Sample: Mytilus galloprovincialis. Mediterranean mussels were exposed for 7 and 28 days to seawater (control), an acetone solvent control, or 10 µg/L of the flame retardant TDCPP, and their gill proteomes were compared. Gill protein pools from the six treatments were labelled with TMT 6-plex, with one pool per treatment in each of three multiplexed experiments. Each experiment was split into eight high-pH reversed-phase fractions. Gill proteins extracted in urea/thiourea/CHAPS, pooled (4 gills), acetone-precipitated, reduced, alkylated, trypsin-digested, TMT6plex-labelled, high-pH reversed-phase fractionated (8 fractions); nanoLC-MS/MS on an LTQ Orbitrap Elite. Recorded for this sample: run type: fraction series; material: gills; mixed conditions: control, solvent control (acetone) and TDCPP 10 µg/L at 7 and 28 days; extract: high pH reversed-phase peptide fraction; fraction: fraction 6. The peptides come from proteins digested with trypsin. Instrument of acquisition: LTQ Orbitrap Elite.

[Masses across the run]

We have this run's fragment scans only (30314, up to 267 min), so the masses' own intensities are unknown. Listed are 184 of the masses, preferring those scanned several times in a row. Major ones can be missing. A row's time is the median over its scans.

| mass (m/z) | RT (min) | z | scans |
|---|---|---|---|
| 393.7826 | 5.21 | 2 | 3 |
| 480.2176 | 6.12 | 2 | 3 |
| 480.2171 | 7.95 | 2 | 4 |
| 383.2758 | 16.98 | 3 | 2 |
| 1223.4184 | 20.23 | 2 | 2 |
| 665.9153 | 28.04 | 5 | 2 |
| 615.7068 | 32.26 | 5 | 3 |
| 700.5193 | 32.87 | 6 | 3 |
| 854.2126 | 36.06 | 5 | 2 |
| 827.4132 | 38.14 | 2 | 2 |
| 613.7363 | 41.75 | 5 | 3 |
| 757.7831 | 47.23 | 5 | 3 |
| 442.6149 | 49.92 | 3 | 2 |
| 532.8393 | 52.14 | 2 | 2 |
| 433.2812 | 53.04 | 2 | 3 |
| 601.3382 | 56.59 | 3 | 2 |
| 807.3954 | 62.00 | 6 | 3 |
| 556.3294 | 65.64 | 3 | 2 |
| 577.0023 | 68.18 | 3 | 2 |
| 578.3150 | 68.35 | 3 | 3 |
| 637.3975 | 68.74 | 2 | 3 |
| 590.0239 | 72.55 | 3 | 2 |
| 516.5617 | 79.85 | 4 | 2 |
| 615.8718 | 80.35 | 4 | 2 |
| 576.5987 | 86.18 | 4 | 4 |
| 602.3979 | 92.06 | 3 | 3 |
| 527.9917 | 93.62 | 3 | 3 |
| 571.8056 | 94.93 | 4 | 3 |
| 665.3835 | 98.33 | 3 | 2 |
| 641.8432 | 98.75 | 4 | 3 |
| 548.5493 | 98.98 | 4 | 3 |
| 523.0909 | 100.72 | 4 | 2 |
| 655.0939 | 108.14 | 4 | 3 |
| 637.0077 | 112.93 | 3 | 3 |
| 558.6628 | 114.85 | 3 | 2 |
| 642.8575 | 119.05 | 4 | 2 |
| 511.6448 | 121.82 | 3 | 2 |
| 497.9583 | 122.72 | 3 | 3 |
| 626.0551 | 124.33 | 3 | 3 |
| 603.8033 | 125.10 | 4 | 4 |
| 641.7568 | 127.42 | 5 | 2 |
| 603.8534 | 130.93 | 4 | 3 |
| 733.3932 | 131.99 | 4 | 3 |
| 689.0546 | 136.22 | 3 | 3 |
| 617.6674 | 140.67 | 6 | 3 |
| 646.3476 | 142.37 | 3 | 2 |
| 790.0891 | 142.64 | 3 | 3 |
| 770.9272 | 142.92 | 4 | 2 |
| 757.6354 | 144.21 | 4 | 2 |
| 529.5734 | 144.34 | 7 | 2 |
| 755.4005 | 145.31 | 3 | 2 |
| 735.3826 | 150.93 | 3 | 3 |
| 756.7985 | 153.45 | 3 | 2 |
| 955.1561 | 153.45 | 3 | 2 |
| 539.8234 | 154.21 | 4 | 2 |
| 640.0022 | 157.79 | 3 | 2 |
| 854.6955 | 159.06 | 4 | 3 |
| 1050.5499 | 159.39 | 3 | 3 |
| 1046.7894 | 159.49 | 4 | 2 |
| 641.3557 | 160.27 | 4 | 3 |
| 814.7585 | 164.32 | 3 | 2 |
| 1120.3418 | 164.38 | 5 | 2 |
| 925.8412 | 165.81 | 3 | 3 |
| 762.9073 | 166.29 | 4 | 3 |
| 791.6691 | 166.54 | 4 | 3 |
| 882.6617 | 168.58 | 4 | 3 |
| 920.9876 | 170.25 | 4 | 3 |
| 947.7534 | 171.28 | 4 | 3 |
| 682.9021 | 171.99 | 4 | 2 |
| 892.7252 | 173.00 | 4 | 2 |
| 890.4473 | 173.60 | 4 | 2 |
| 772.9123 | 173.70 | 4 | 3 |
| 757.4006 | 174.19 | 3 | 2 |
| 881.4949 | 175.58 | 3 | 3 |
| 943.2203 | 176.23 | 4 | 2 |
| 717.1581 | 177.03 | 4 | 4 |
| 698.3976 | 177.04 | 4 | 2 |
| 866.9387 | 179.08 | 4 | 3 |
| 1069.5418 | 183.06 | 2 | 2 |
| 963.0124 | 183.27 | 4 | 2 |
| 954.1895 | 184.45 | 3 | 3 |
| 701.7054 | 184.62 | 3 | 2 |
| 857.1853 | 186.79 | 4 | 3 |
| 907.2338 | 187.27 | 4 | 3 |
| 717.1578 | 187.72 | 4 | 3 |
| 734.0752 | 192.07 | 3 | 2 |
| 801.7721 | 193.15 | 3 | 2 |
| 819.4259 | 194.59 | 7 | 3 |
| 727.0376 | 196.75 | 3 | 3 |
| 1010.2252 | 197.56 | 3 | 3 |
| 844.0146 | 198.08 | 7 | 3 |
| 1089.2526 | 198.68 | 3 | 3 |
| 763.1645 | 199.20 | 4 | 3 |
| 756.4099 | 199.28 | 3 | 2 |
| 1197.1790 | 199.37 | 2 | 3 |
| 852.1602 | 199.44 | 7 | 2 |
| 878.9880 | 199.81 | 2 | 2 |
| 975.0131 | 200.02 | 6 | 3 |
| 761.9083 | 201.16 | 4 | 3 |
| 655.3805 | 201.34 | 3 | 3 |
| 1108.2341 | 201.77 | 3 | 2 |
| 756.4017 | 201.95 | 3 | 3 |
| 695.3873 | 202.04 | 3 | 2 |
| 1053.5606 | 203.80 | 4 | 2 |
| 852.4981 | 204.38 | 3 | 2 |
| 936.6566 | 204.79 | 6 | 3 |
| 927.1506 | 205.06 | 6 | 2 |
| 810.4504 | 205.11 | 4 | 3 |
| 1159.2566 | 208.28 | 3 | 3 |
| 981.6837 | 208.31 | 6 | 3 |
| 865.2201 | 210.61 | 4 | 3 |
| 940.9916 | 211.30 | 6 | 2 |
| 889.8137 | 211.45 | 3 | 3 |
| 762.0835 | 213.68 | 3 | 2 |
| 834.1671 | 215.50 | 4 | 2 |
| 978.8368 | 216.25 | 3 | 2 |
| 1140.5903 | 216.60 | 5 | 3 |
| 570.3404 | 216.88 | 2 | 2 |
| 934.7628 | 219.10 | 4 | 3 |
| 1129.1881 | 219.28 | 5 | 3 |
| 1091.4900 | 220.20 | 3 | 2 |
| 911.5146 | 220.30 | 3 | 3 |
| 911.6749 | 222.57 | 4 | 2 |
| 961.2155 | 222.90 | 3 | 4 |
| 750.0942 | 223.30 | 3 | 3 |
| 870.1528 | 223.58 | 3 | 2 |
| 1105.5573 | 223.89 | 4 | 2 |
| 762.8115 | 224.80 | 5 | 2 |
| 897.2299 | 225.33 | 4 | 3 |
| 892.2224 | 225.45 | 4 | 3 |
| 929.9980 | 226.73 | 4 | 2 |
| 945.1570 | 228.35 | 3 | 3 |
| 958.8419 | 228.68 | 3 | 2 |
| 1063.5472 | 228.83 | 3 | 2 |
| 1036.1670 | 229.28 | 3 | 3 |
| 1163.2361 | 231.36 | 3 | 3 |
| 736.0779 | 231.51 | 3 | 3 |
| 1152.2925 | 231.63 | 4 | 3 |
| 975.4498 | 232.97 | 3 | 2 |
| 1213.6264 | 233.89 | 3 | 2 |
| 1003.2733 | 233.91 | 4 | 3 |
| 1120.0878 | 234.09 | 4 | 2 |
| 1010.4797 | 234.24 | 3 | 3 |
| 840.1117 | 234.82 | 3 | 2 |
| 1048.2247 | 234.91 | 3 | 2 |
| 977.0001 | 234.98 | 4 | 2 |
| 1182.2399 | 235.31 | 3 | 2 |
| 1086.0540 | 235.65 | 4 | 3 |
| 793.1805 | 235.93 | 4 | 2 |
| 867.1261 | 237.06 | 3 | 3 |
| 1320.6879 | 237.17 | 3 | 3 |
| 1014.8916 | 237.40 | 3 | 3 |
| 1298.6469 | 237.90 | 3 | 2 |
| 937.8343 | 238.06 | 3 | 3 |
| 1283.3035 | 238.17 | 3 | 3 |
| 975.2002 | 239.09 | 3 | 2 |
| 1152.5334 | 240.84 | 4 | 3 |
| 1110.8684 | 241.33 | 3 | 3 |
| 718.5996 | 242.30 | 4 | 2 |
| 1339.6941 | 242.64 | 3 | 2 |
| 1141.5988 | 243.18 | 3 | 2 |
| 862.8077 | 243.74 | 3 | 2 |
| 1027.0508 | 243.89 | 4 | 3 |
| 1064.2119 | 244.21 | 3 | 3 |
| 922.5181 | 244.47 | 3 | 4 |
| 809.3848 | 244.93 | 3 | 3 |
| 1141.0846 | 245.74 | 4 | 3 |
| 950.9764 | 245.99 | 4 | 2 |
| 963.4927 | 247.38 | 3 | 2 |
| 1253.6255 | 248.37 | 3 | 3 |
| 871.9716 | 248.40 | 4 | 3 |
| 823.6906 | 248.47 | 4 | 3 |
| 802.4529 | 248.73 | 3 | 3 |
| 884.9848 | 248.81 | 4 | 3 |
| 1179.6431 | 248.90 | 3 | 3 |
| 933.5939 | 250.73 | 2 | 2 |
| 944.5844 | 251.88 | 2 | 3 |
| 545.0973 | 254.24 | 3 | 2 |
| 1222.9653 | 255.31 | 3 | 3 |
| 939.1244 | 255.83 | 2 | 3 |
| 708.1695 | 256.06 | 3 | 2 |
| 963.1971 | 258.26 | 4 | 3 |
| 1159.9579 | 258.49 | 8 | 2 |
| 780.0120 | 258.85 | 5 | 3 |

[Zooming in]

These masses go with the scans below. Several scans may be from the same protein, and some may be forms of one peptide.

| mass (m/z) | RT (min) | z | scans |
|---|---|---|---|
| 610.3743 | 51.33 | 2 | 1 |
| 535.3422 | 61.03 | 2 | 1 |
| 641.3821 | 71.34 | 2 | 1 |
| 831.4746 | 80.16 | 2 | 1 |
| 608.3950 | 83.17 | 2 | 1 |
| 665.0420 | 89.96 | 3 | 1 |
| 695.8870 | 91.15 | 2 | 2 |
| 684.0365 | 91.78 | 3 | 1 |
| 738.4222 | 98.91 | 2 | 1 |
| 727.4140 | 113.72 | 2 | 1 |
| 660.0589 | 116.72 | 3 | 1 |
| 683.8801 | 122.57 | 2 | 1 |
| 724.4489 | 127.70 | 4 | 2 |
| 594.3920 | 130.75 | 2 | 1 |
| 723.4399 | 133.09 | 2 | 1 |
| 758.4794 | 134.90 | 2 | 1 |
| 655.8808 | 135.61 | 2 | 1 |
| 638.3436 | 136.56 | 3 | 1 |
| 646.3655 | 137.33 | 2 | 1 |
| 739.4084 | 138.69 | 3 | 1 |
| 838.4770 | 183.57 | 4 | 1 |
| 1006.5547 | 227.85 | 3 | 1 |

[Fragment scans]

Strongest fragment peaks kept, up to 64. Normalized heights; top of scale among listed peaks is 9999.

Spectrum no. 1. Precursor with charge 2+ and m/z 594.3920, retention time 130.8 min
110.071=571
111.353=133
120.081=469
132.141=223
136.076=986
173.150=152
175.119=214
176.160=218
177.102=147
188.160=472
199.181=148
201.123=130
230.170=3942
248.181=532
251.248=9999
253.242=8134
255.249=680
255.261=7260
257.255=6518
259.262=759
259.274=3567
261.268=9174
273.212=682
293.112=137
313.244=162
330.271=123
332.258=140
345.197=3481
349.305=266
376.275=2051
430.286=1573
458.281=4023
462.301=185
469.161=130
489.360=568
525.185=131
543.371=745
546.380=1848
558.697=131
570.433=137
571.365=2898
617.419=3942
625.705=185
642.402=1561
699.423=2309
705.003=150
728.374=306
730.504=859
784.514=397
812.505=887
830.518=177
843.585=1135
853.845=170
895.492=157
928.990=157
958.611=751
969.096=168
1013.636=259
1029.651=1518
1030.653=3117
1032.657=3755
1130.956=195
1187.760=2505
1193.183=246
Assignment: [+229.1629]-DLIAGLK[+229.1629]
Reliability: very high
Could also be: none
Source protein: Nesprin-1 (MGAL_10B088968, A0A8B6F2T3)
Peak assignments: {"230.170": "tag ion", "345.197": "b1", "376.275": "y1", "430.286": "a2", "458.281": "b2", "489.360": "y2", "543.371": "a3", "546.380": "y3", "571.365": "b3", "617.419": "y4", "642.402": "b4", "699.423": "b5", "730.504": "y5", "784.514": "a6", "812.505": "b6", "843.585": "y6"}

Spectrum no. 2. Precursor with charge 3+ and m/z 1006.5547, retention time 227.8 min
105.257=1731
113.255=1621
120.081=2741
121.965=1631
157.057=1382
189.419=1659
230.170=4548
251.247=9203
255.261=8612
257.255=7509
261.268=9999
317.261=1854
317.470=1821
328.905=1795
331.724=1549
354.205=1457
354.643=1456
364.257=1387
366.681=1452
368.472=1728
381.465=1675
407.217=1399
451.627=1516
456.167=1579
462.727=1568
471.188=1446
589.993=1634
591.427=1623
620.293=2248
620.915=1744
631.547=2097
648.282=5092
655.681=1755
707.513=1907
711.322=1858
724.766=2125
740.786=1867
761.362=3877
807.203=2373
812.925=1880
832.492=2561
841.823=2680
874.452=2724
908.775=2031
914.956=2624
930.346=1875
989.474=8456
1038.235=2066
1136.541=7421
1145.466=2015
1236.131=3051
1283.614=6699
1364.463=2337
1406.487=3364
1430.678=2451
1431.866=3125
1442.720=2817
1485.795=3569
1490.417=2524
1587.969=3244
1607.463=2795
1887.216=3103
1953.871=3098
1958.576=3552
Assignment: [+229.1629]-EC[+57.0215]EIIDFFFPSTLK[+229.1629]DEVLK[+229.1629]
Reliability: high
Could also be: none
Source protein: Small ribosomal subunit protein uS5 (MGAL_10B072750, A0A8B6HN22)
Peak assignments: {"120.081": "immonium F", "230.170": "tag ion", "620.293": "a3", "648.282": "b3", "761.362": "b4", "832.492": "y5", "874.452": "b5", "989.474": "b6", "1136.541": "b7", "1283.614": "b8", "1430.678": "b9", "1587.969": "y10"}

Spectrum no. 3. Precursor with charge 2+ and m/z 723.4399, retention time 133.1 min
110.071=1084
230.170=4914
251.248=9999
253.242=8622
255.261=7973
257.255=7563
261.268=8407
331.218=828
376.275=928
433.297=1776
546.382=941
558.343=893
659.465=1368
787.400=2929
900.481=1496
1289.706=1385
Assignment: [+229.1629]-TNLNDLIGK[+229.1629]
Reliability: very high
Could also be: none
Source protein: Nesprin-1 (MGAL_10B088968, A0A8B6F2T3)
Peak assignments: {"230.170": "tag ion", "331.218": "b1", "376.275": "y1", "433.297": "y2", "546.382": "y3", "558.343": "b3", "659.465": "y4"}

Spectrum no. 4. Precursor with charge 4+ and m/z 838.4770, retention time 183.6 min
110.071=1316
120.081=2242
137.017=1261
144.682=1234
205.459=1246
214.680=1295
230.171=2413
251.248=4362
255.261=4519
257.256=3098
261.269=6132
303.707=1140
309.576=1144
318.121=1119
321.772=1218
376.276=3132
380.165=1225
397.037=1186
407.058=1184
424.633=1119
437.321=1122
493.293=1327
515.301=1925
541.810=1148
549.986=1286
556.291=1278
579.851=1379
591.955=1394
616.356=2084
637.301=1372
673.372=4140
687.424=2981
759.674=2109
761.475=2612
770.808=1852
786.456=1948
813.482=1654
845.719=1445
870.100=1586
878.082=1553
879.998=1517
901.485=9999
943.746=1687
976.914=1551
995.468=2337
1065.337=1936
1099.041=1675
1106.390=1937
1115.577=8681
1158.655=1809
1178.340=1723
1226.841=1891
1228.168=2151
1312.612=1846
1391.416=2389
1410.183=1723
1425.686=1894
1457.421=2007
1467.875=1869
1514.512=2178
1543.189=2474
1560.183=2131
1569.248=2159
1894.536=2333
Assignment: [+229.1629]-GDITGLDVDVIVNAANK[+229.1629]DLAHSGGLAK[+229.1629]
Reliability: high
Could also be: none
Source protein: Poly [ADP-ribose] polymerase (MGAL_10B017443, A0A8B6C640)
Peak assignments: {"110.071": "immonium H", "230.171": "tag ion", "376.276": "y1", "515.301": "b3", "616.356": "b4", "673.372": "b5", "761.475": "y6", "786.456": "b6", "901.485": "b7", "1115.577": "b9"}

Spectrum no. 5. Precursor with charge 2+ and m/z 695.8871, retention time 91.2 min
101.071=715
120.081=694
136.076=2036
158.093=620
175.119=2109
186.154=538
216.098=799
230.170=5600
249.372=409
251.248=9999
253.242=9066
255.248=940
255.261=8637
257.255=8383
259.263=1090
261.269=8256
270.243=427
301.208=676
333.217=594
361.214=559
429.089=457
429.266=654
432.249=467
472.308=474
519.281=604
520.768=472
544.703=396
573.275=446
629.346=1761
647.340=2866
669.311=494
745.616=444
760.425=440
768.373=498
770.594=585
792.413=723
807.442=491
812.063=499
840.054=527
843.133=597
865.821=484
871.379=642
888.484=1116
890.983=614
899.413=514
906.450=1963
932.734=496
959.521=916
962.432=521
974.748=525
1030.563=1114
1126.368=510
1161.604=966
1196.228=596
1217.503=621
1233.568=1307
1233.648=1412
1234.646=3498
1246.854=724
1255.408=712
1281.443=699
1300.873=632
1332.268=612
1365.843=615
Assignment: [+229.1629]-MASQIQSQLR
Reliability: high
Could also be: none
Source protein: Nesprin-1 (MGAL_10B088968, A0A8B6F2T3)
Peak assignments: {"101.071": "immonium Q", "158.093": "y1-NH3", "175.119": "y1", "230.170": "tag ion", "333.217": "a1", "361.214": "b1", "432.249": "b2", "519.281": "b3", "647.340": "b4", "760.425": "b5", "888.484": "b6", "959.521": "y8", "1030.563": "y9"}

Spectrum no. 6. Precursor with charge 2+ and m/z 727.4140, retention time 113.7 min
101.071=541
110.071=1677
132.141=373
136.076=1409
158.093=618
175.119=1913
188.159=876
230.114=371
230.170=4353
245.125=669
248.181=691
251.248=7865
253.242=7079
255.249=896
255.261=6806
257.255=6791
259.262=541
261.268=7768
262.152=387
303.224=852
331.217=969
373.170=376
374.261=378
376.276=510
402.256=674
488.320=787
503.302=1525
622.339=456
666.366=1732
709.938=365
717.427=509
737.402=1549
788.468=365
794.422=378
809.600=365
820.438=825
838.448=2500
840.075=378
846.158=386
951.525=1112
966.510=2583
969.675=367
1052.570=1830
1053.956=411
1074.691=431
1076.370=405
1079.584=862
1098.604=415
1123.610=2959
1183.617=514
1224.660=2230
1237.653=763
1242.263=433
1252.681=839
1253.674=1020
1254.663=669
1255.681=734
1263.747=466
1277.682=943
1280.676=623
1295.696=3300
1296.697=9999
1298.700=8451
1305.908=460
Assignment: [+229.1629]-TATYATQLLSR
Reliability: very high
Could also be: none
Source protein: Nesprin-1 (MGAL_10B088968, A0A8B6F2T3)
Peak assignments: {"101.071": "immonium Q", "136.076": "immonium Y", "158.093": "y1-NH3", "175.119": "y1", "230.170": "tag ion", "245.125": "y2-NH3", "262.152": "y2", "303.224": "a1", "331.217": "b1", "374.261": "a2", "402.256": "b2", "488.320": "y4", "503.302": "b3", "666.366": "b4", "717.427": "y6", "737.402": "b5", "788.468": "y7", "820.438": "b6-H2O", "838.448": "b6", "951.525": "y8", "966.510": "b7", "1052.570": "y9", "1079.584": "b8", "1123.610": "y10"}

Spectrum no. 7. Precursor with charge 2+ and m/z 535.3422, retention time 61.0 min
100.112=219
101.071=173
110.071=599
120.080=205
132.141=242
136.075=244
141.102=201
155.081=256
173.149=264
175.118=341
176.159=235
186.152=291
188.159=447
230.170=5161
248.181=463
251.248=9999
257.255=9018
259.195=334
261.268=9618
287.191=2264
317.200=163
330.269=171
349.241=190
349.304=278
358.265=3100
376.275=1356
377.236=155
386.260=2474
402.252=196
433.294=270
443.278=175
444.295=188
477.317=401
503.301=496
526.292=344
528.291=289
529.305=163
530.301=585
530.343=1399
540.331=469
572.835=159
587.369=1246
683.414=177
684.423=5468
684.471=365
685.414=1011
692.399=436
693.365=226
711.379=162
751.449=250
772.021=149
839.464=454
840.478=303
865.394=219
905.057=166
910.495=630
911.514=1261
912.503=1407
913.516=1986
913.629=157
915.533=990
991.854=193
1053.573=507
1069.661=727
Assignment: [+229.1629]-GVPGPGK[+229.1629]
Reliability: very high
Could also be: none
Source protein: Sperm-tail PG-rich repeat-containing protein 2 (MGAL_10B022524, A0A8B6CR00)
Peak assignments: {"230.170": "tag ion", "259.195": "a1", "287.191": "b1", "358.265": "a2", "376.275": "y1", "386.260": "b2", "433.294": "y2", "530.343": "y3", "540.331": "b4", "587.369": "y4", "684.423": "y5"}

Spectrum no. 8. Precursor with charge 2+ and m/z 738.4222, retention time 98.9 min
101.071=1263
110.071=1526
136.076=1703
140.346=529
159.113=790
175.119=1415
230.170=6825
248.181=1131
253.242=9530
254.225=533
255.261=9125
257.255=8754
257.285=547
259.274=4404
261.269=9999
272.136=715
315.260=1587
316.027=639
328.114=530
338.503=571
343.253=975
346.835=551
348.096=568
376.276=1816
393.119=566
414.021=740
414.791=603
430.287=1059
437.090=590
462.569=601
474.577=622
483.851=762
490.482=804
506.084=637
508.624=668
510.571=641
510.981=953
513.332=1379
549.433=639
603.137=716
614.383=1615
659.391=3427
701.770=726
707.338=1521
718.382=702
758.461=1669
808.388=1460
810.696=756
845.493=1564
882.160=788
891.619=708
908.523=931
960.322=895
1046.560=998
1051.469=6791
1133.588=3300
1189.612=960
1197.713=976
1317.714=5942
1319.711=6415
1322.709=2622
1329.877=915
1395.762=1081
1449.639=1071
Assignment: [+229.1629]-LSTQVSQLTNR
Reliability: high
Could also be: none
Source protein: Nesprin-1 (MGAL_10B088968, A0A8B6F2T3)
Peak assignments: {"101.071": "immonium Q", "175.119": "y1", "230.170": "tag ion", "272.136": "y2-NH3", "315.260": "a1", "343.253": "b1", "430.287": "b2", "659.391": "b4", "718.382": "y6", "758.461": "b5", "845.493": "b6", "1046.560": "y9", "1133.588": "y10"}

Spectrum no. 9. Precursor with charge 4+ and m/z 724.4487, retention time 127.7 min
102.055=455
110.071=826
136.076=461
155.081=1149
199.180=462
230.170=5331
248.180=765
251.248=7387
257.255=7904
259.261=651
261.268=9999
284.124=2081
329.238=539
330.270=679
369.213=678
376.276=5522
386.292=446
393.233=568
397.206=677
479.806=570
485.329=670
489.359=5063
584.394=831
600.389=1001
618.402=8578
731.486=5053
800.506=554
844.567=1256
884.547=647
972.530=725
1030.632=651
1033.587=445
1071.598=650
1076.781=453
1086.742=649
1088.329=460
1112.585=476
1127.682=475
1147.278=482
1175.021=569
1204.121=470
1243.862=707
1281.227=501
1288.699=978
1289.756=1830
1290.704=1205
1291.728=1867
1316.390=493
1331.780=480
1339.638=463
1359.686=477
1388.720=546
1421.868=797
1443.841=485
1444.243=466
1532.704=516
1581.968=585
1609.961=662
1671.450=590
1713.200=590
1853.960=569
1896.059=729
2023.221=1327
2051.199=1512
Assignment: [+229.1629]-VK[+229.1629]VTK[+229.1629]PDGSPAPGELIEIK[+229.1629]
Reliability: very high
Could also be: none
Source protein: Uncharacterized protein (MGAL_10B067178, A0A8B6BNE8)
Peak assignments: {"102.055": "immonium E", "230.170": "tag ion", "284.124": "internal-PGE", "329.238": "b1", "376.276": "y1", "397.206": "internal-PGEL", "489.359": "y2", "600.389": "y3-H2O", "618.402": "y3", "731.486": "y4", "800.506": "b9++", "844.567": "y5", "884.547": "b11++", "1030.632": "y7", "1127.682": "y8", "1243.862": "b5", "2023.221": "a14", "2051.199": "b14"}

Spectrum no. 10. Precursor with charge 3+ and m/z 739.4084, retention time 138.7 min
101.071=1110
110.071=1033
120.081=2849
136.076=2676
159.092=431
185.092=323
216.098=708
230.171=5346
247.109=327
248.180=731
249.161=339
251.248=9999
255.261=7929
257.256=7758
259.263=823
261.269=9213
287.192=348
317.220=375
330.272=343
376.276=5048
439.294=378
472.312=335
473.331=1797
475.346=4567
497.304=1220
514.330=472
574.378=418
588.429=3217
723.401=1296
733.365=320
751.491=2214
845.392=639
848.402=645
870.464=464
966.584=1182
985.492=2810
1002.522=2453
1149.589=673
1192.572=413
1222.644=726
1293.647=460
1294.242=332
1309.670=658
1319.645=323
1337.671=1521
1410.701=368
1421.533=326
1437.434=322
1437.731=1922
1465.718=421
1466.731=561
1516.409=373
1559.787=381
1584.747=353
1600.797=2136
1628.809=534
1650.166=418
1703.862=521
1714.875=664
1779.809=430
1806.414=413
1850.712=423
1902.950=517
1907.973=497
Assignment: [+229.1629]-GARPEFDFTSQYIVK[+229.1629]
Reliability: very high
Could also be: none
Source protein: Protein fantom (MGAL_10B072550, A0A8B6C3X4)
Peak assignments: {"101.071": "immonium Q", "120.081": "immonium F", "136.076": "immonium Y", "230.171": "tag ion", "287.192": "b1", "376.276": "y1", "475.346": "y2", "497.304": "b3-NH3", "514.330": "b3", "588.429": "y3", "723.401": "b5-NH3", "733.365": "b11++", "751.491": "y4", "870.464": "b6-NH3", "966.584": "y6", "985.492": "b7-NH3", "1002.522": "b7", "1149.589": "b8", "1309.670": "a10", "1337.671": "b10", "1437.731": "a11", "1465.718": "b11", "1466.731": "b11 iso1"}

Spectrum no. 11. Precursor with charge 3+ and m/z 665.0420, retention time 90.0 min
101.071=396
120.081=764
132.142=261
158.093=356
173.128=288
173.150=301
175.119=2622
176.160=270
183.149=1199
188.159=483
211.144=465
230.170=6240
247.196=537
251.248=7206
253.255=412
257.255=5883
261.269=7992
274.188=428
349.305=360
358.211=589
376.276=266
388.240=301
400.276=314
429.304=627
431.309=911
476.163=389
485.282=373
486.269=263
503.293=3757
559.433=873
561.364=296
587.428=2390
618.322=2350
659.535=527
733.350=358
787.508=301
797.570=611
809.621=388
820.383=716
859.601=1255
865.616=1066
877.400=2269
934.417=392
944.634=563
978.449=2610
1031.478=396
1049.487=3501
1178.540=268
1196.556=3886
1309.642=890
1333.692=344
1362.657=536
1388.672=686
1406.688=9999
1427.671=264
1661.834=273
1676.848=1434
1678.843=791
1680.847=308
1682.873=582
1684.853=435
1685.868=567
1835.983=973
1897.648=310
Assignment: [+229.1629]-K[+229.1629]PIFATGSDDQTVR
Reliability: very high
Could also be: none
Source protein: Echinoderm microtubule-associated protein-like 6 (MGAL_10B049191, A0A8B6BJR3)
Peak assignments: {"101.071": "immonium Q", "120.081": "immonium F", "158.093": "y1-NH3", "175.119": "y1", "183.149": "internal-PI-CO", "211.144": "internal-PI", "230.170": "tag ion", "274.188": "y2", "358.211": "y3-NH3", "485.282": "y4-H2O", "486.269": "y4-NH3", "503.293": "y4", "559.433": "a1", "587.428": "b1", "618.322": "y5", "733.350": "y6", "797.570": "b3", "820.383": "y7", "877.400": "y8", "944.634": "b4", "978.449": "y9", "1031.478": "y10-H2O", "1049.487": "y10", "1178.540": "y11-H2O", "1196.556": "y11", "1309.642": "y12", "1388.672": "y13-H2O", "1406.688": "y13"}

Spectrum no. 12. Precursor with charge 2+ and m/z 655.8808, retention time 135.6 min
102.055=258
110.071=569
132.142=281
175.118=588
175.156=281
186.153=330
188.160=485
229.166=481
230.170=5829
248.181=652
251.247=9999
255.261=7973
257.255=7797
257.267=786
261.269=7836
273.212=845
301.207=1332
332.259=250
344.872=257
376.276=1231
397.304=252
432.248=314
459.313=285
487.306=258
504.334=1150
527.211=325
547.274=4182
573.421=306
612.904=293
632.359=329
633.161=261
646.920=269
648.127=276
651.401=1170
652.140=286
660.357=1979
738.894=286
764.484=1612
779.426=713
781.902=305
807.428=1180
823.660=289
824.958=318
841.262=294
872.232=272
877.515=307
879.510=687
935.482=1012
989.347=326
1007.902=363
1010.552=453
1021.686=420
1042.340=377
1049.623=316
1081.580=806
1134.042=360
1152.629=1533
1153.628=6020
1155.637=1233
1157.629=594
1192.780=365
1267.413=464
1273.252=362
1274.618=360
Assignment: [+229.1629]-AMDLFQK[+229.1629]
Reliability: very high
Could also be: none
Source protein: Mitochondrial import receptor subunit TOM70 (MGAL_10B059104, A0A8B6EBS0)
Peak assignments: {"230.170": "tag ion", "273.212": "a1", "301.207": "b1", "376.276": "y1", "432.248": "b2", "487.306": "y2-NH3", "504.334": "y2", "547.274": "b3", "632.359": "a4", "651.401": "y3", "660.357": "b4", "764.484": "y4", "779.426": "a5", "807.428": "b5", "879.510": "y5", "935.482": "b6", "1010.552": "y6"}

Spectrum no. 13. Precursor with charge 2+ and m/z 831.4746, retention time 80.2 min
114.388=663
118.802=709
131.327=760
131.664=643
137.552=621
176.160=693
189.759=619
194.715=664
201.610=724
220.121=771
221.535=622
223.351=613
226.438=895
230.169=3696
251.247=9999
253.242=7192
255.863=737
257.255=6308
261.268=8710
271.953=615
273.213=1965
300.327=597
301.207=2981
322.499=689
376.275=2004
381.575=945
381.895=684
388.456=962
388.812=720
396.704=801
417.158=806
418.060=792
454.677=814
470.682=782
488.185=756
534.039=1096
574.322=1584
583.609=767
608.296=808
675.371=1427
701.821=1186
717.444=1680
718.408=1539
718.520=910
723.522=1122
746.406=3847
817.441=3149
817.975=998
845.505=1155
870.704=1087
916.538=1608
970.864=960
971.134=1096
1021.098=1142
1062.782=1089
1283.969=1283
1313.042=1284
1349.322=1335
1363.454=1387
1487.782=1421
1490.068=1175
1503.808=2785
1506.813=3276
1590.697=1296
Assignment: [+229.1629]-ALC[+57.0215]TAAQNQVK[+229.1629]
Reliability: very high
Could also be: none
Source protein: Nesprin-1 (MGAL_10B088968, A0A8B6F2T3)
Peak assignments: {"230.169": "tag ion", "273.213": "a1", "301.207": "b1", "376.275": "y1", "574.322": "b3", "675.371": "b4", "717.444": "y4", "718.408": "a5", "746.406": "b5", "817.441": "b6", "845.505": "y5", "916.538": "y6"}

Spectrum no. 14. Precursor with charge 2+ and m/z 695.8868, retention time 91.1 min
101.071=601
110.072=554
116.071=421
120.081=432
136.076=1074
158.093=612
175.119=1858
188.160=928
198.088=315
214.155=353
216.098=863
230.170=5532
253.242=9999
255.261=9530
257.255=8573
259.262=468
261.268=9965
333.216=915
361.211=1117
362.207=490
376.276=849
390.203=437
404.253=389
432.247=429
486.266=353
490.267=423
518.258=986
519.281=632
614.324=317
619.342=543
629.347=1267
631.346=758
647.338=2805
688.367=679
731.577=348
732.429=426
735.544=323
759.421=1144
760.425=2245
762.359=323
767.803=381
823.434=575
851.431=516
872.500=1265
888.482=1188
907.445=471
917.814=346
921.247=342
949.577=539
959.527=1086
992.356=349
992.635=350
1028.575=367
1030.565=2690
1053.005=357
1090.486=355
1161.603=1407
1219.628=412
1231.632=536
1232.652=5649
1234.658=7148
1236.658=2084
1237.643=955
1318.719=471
The same precursor as scan 5 and at about the same time. Recurring here: that scan's b2, b3, b4, b5, b6, y1, y8 and y9.
Assignment: [+229.1629]-MASQIQSQLR
Reliability: very high
Could also be: none
Source protein: Nesprin-1 (MGAL_10B088968, A0A8B6F2T3)
Peak assignments: {"101.071": "immonium Q", "158.093": "y1-NH3", "175.119": "y1", "230.170": "tag ion", "333.216": "a1", "361.211": "b1", "404.253": "a2", "432.247": "b2", "486.266": "y4-NH3", "519.281": "b3", "614.324": "y5-NH3", "619.342": "a4", "647.338": "b4", "732.429": "a5", "760.425": "b5", "872.500": "y7", "888.482": "b6", "959.527": "y8", "1030.565": "y9"}

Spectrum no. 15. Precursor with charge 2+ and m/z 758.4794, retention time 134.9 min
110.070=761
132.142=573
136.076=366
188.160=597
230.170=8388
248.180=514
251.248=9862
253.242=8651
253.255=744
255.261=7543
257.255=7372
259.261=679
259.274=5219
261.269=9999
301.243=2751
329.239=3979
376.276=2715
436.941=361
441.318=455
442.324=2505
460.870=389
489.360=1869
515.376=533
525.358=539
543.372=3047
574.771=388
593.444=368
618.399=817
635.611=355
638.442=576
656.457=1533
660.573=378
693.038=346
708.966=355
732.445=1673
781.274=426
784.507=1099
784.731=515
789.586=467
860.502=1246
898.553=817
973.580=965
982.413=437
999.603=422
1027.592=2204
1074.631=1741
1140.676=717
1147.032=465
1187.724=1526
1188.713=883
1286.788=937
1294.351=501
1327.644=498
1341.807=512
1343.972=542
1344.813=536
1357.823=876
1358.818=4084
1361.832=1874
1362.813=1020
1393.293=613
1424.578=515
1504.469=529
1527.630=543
Assignment: [+229.1629]-VLTLQNELK[+229.1629]
Reliability: very high
Could also be: none
Source protein: Protein fantom (MGAL_10B072550, A0A8B6C3X4)
Peak assignments: {"230.170": "tag ion", "301.243": "a1", "329.239": "b1", "376.276": "y1", "442.324": "b2", "489.360": "y2", "515.376": "a3", "525.358": "b3-H2O", "543.372": "b3", "618.399": "y3", "638.442": "b4-H2O", "656.457": "b4", "732.445": "y4", "784.507": "b5", "860.502": "y5", "898.553": "b6", "973.580": "y6", "999.603": "a7", "1027.592": "b7", "1074.631": "y7", "1140.676": "b8", "1187.724": "y8"}

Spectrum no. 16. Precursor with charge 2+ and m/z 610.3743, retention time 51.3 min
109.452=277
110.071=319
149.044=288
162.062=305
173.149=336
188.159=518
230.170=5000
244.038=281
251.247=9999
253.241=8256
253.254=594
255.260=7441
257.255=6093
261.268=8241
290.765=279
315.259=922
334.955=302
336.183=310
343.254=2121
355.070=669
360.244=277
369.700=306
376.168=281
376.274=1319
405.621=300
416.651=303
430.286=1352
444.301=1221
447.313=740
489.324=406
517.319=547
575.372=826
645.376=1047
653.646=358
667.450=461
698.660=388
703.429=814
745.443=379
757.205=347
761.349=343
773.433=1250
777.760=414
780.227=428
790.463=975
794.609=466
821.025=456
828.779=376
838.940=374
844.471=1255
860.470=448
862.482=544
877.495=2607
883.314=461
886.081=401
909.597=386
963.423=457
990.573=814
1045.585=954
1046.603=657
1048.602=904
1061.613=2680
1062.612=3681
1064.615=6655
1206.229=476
Assignment: [+229.1629]-LSSQQAK[+229.1629]
Reliability: very high
Could also be: none
Source protein: Nesprin-1 (MGAL_10B088968, A0A8B6F2T3)
Peak assignments: {"230.170": "tag ion", "315.259": "a1", "343.254": "b1", "376.274": "y1", "430.286": "b2", "447.313": "y2", "489.324": "a3", "517.319": "b3", "575.372": "y3", "645.376": "b4", "703.429": "y4", "745.443": "a5", "773.433": "b5", "790.463": "y5", "844.471": "b6", "860.470": "y6-NH3", "877.495": "y6"}

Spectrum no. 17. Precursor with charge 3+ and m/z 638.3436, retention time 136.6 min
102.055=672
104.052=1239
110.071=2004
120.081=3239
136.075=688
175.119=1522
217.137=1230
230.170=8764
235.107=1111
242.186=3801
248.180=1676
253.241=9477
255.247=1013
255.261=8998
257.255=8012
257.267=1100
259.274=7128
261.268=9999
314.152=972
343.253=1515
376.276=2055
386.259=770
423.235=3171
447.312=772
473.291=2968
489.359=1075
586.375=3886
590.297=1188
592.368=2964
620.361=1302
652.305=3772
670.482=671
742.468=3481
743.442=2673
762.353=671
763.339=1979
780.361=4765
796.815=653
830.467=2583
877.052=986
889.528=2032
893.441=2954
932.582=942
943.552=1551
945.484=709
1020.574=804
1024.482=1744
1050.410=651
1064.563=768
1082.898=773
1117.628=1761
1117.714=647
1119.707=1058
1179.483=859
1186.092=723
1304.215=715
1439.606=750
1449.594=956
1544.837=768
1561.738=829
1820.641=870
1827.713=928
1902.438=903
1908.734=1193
Assignment: no peptide assigned

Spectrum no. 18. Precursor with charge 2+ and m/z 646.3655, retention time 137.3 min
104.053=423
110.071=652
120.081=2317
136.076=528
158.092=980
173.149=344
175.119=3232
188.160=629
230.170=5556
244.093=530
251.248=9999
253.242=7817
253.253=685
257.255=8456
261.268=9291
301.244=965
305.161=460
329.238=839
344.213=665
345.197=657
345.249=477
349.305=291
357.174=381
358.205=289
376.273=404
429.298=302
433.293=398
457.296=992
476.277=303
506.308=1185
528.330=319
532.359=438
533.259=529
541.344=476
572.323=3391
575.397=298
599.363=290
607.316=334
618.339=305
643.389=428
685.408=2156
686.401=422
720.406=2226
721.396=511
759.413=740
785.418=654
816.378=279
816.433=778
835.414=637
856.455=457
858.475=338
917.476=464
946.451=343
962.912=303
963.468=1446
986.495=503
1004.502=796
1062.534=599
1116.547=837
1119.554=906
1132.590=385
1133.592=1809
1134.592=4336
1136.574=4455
Assignment: [+229.1629]-VQDLMTSLR
Reliability: very high
Could also be: none
Source protein: Nesprin-1 (MGAL_10B088968, A0A8B6F2T3)
Peak assignments: {"104.053": "immonium M", "158.092": "y1-NH3", "175.119": "y1", "230.170": "tag ion", "301.244": "a1", "329.238": "b1", "358.205": "y3-NH3", "429.298": "a2", "457.296": "b2", "476.277": "y4", "572.323": "b3", "607.316": "y5", "685.408": "b4", "720.406": "y6"}

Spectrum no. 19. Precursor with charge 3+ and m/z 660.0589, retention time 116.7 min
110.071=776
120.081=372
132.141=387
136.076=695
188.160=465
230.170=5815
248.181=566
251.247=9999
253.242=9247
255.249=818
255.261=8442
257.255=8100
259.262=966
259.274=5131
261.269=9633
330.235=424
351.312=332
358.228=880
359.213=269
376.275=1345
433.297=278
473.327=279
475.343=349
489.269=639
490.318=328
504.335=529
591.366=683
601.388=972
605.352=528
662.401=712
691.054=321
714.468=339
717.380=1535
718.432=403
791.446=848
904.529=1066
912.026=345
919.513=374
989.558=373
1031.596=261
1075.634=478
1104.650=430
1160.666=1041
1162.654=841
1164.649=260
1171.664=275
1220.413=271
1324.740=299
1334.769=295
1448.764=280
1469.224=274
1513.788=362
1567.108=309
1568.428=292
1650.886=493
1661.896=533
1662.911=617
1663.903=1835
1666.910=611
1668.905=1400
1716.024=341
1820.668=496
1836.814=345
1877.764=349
Assignment: [+229.1629]-QMLDK[+229.1629]LEASQK[+229.1629]
Reliability: high
Could also be: none
Source protein: Nesprin-1 (MGAL_10B088968, A0A8B6F2T3)
Peak assignments: {"230.170": "tag ion", "330.235": "a1", "358.228": "b1", "376.275": "y1", "489.269": "b2", "504.335": "y2", "591.366": "y3", "662.401": "y4", "717.380": "b4", "791.446": "y5", "904.529": "y6"}

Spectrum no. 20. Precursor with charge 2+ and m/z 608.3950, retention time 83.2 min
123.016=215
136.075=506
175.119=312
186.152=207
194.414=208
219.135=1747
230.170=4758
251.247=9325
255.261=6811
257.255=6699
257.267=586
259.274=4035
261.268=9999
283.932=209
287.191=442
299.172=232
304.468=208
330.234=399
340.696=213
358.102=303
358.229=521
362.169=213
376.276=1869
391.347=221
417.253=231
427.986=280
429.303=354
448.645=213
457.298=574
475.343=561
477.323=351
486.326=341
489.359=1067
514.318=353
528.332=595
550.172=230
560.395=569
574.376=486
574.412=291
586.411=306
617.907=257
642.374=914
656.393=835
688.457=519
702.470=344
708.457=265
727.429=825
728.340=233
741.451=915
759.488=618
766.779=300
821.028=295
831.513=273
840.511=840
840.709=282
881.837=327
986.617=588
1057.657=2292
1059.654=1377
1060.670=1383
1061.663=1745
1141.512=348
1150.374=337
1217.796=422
Assignment: [+229.1629]-GAVAQAIK[+229.1629]
Reliability: high
Could also be: [+229.1629]-GAVAQALK[+229.1629] [very low]
The I/L forms fit the peaks equally well.
Source protein: Poly [ADP-ribose] polymerase (MGAL_10B017443, A0A8B6C640)
Peak assignments (first sequence): {"230.170": "tag ion", "287.191": "b1", "330.234": "a2", "358.229": "b2", "376.276": "y1", "429.303": "a3", "457.298": "b3", "489.359": "y2", "528.332": "b4", "560.395": "y3", "656.393": "b5", "688.457": "y4", "727.429": "b6", "759.488": "y5", "840.511": "b7"}

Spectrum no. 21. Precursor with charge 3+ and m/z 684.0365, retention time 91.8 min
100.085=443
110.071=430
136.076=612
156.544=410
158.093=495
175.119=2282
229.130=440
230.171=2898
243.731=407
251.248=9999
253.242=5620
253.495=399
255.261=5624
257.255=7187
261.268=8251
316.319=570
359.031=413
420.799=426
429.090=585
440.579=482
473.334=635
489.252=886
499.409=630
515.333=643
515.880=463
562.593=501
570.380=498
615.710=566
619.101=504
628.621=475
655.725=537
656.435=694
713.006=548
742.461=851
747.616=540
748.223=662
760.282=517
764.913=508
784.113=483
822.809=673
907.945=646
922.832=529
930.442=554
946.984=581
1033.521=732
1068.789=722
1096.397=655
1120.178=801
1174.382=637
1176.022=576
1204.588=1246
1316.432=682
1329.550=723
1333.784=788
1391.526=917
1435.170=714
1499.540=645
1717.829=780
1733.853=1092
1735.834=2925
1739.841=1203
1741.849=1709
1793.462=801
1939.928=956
Assignment: [+229.1629]-SGDK[+229.1629]GNMC[+57.0215]NIGVIAR
Reliability: high
Could also be: none
Source protein: Terpene utilization protein AtuA (MGAL_10B037322, A0A8B6C4B4)
Peak assignments: {"158.093": "y1-NH3", "175.119": "y1", "229.130": "y2-NH3", "230.171": "tag ion", "489.252": "b3", "515.333": "y5", "742.461": "y7", "1033.521": "y9", "1204.588": "y11"}

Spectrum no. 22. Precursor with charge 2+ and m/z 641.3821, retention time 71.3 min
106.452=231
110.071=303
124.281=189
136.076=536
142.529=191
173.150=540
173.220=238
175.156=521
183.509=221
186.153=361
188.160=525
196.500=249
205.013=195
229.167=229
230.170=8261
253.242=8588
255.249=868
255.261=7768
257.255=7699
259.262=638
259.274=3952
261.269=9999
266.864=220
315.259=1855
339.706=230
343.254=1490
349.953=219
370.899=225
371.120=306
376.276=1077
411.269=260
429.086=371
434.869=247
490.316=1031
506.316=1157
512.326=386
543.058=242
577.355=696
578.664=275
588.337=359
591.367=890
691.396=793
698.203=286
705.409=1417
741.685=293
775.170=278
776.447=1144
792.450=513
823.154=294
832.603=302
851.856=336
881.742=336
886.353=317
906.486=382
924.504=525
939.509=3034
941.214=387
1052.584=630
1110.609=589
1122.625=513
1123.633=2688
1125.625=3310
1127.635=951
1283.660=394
Assignment: [+229.1629]-IYANTNK[+229.1629]
Reliability: very high
Could also be: none
Source protein: Echinoderm microtubule-associated protein-like 6 (MGAL_10B049191, A0A8B6BJR3)
Peak assignments: {"136.076": "immonium Y", "230.170": "tag ion", "315.259": "a1", "343.254": "b1", "376.276": "y1", "490.316": "y2", "506.316": "b2", "577.355": "b3", "591.367": "y3", "691.396": "b4", "705.409": "y4", "776.447": "y5", "792.450": "b5", "906.486": "b6", "939.509": "y6"}

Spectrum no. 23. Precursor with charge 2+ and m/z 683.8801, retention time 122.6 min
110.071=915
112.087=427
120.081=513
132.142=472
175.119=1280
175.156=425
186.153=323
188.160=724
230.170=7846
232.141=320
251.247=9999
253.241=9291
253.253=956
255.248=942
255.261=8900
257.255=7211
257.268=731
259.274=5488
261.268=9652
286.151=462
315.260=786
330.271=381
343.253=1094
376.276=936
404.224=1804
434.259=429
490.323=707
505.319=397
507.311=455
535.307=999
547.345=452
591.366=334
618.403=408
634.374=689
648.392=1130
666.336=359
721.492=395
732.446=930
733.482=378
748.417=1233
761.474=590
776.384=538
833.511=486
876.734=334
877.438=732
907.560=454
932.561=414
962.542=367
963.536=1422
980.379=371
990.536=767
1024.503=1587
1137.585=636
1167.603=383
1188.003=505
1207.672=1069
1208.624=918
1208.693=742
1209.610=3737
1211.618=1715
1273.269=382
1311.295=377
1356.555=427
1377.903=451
Assignment: [+229.1629]-LFTGLSDTQR
Reliability: high
Could also be: none
Source protein: Nesprin-1 (MGAL_10B088968, A0A8B6F2T3)
Peak assignments: {"112.087": "immonium R-NH3", "120.081": "immonium F", "175.119": "y1", "230.170": "tag ion", "286.151": "y2-NH3", "315.260": "a1", "343.253": "b1", "404.224": "y3", "490.323": "b2", "591.366": "b3", "648.392": "b4", "733.482": "a5", "761.474": "b5", "776.384": "y7", "877.438": "y8", "963.536": "b7", "1024.503": "y9"}
Further peaks fit a co-eluting peptide: [+229.1629]-GFTVNIEK[+229.1629] [z=2] - y1 376.276, b2 434.259, y2 505.319, b3 535.307, y3 618.403, b4 634.374, y4 732.446, b5 748.417, y6 932.561

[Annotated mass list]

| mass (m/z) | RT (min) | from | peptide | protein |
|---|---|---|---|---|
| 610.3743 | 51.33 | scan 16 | [+229.1629]-LSSQQAK[+229.1629] | Nesprin-1 (A0A8B6F2T3) |
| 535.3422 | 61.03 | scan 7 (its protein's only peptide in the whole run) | [+229.1629]-GVPGPGK[+229.1629] | Sperm-tail PG-rich repeat-containing protein 2 (A0A8B6CR00) (rests on one peptide) |
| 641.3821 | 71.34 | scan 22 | [+229.1629]-IYANTNK[+229.1629] | Echinoderm microtubule-associated protein-like 6 (A0A8B6BJR3) |
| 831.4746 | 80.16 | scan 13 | [+229.1629]-ALC[+57.0215]TAAQNQVK[+229.1629] | Nesprin-1 (A0A8B6F2T3) |
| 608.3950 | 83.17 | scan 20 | [+229.1629]-GAVAQAIK[+229.1629] | Poly [ADP-ribose] polymerase (A0A8B6C640) |
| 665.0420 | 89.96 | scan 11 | [+229.1629]-K[+229.1629]PIFATGSDDQTVR | Echinoderm microtubule-associated protein-like 6 (A0A8B6BJR3) |
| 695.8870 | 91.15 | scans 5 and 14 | [+229.1629]-MASQIQSQLR | Nesprin-1 (A0A8B6F2T3) |
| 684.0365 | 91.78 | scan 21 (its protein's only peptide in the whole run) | [+229.1629]-SGDK[+229.1629]GNMC[+57.0215]NIGVIAR | Terpene utilization protein AtuA (A0A8B6C4B4) (rests on one peptide) |
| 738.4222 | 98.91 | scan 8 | [+229.1629]-LSTQVSQLTNR | Nesprin-1 (A0A8B6F2T3) |
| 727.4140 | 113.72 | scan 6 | [+229.1629]-TATYATQLLSR | Nesprin-1 (A0A8B6F2T3) |
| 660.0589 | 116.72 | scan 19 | [+229.1629]-QMLDK[+229.1629]LEASQK[+229.1629] | Nesprin-1 (A0A8B6F2T3) |
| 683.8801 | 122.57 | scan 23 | [+229.1629]-LFTGLSDTQR | Nesprin-1 (A0A8B6F2T3) |
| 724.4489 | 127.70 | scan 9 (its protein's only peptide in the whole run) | [+229.1629]-VK[+229.1629]VTK[+229.1629]PDGSPAPGELIEIK[+229.1629] | Uncharacterized protein (A0A8B6BNE8) (rests on one peptide) |
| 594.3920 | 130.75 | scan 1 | [+229.1629]-DLIAGLK[+229.1629] | Nesprin-1 (A0A8B6F2T3) |
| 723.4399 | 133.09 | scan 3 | [+229.1629]-TNLNDLIGK[+229.1629] | Nesprin-1 (A0A8B6F2T3) |
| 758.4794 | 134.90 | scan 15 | [+229.1629]-VLTLQNELK[+229.1629] | Protein fantom (A0A8B6C3X4) |
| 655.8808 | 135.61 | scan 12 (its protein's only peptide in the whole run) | [+229.1629]-AMDLFQK[+229.1629] | Mitochondrial import receptor subunit TOM70 (A0A8B6EBS0) (rests on one peptide) |
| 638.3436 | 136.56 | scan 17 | unknown | - |
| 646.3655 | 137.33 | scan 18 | [+229.1629]-VQDLMTSLR | Nesprin-1 (A0A8B6F2T3) |
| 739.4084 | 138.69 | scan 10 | [+229.1629]-GARPEFDFTSQYIVK[+229.1629] | Protein fantom (A0A8B6C3X4) |
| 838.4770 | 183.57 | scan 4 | [+229.1629]-GDITGLDVDVIVNAANK[+229.1629]DLAHSGGLAK[+229.1629] | Poly [ADP-ribose] polymerase (A0A8B6C640) |
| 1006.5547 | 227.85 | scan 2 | [+229.1629]-EC[+57.0215]EIIDFFFPSTLK[+229.1629]DEVLK[+229.1629] | Small ribosomal subunit protein uS5 (A0A8B6HN22) |

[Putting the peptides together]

- Scans 1, 3, 5, 6, 8, 13, 14, 16, 18, 19 and 23: 10 peptides of Nesprin-1 (MGAL_10B088968, A0A8B6F2T3). These scans cover residues 108-114, 248-258, 454-460, 472-482, 532-540, 687-695, 906-916, 1100-1110, 1223-1232 and 3299-3308 of its 3531 residues.
- Scans 4 and 20: 2 peptides of Poly [ADP-ribose] polymerase (MGAL_10B017443, A0A8B6C640). These scans cover residues 856-882 and 1314-1321 of its 1899 residues.
- Scans 10 and 15: 2 peptides of Protein fantom (MGAL_10B072550, A0A8B6C3X4). These scans cover residues 316-324 and 643-657 of its 1366 residues.
- Scans 11 and 22: 2 peptides of Echinoderm microtubule-associated protein-like 6 (MGAL_10B049191, A0A8B6BJR3). These scans cover residues 218-231 and 1187-1193 of its 1720 residues.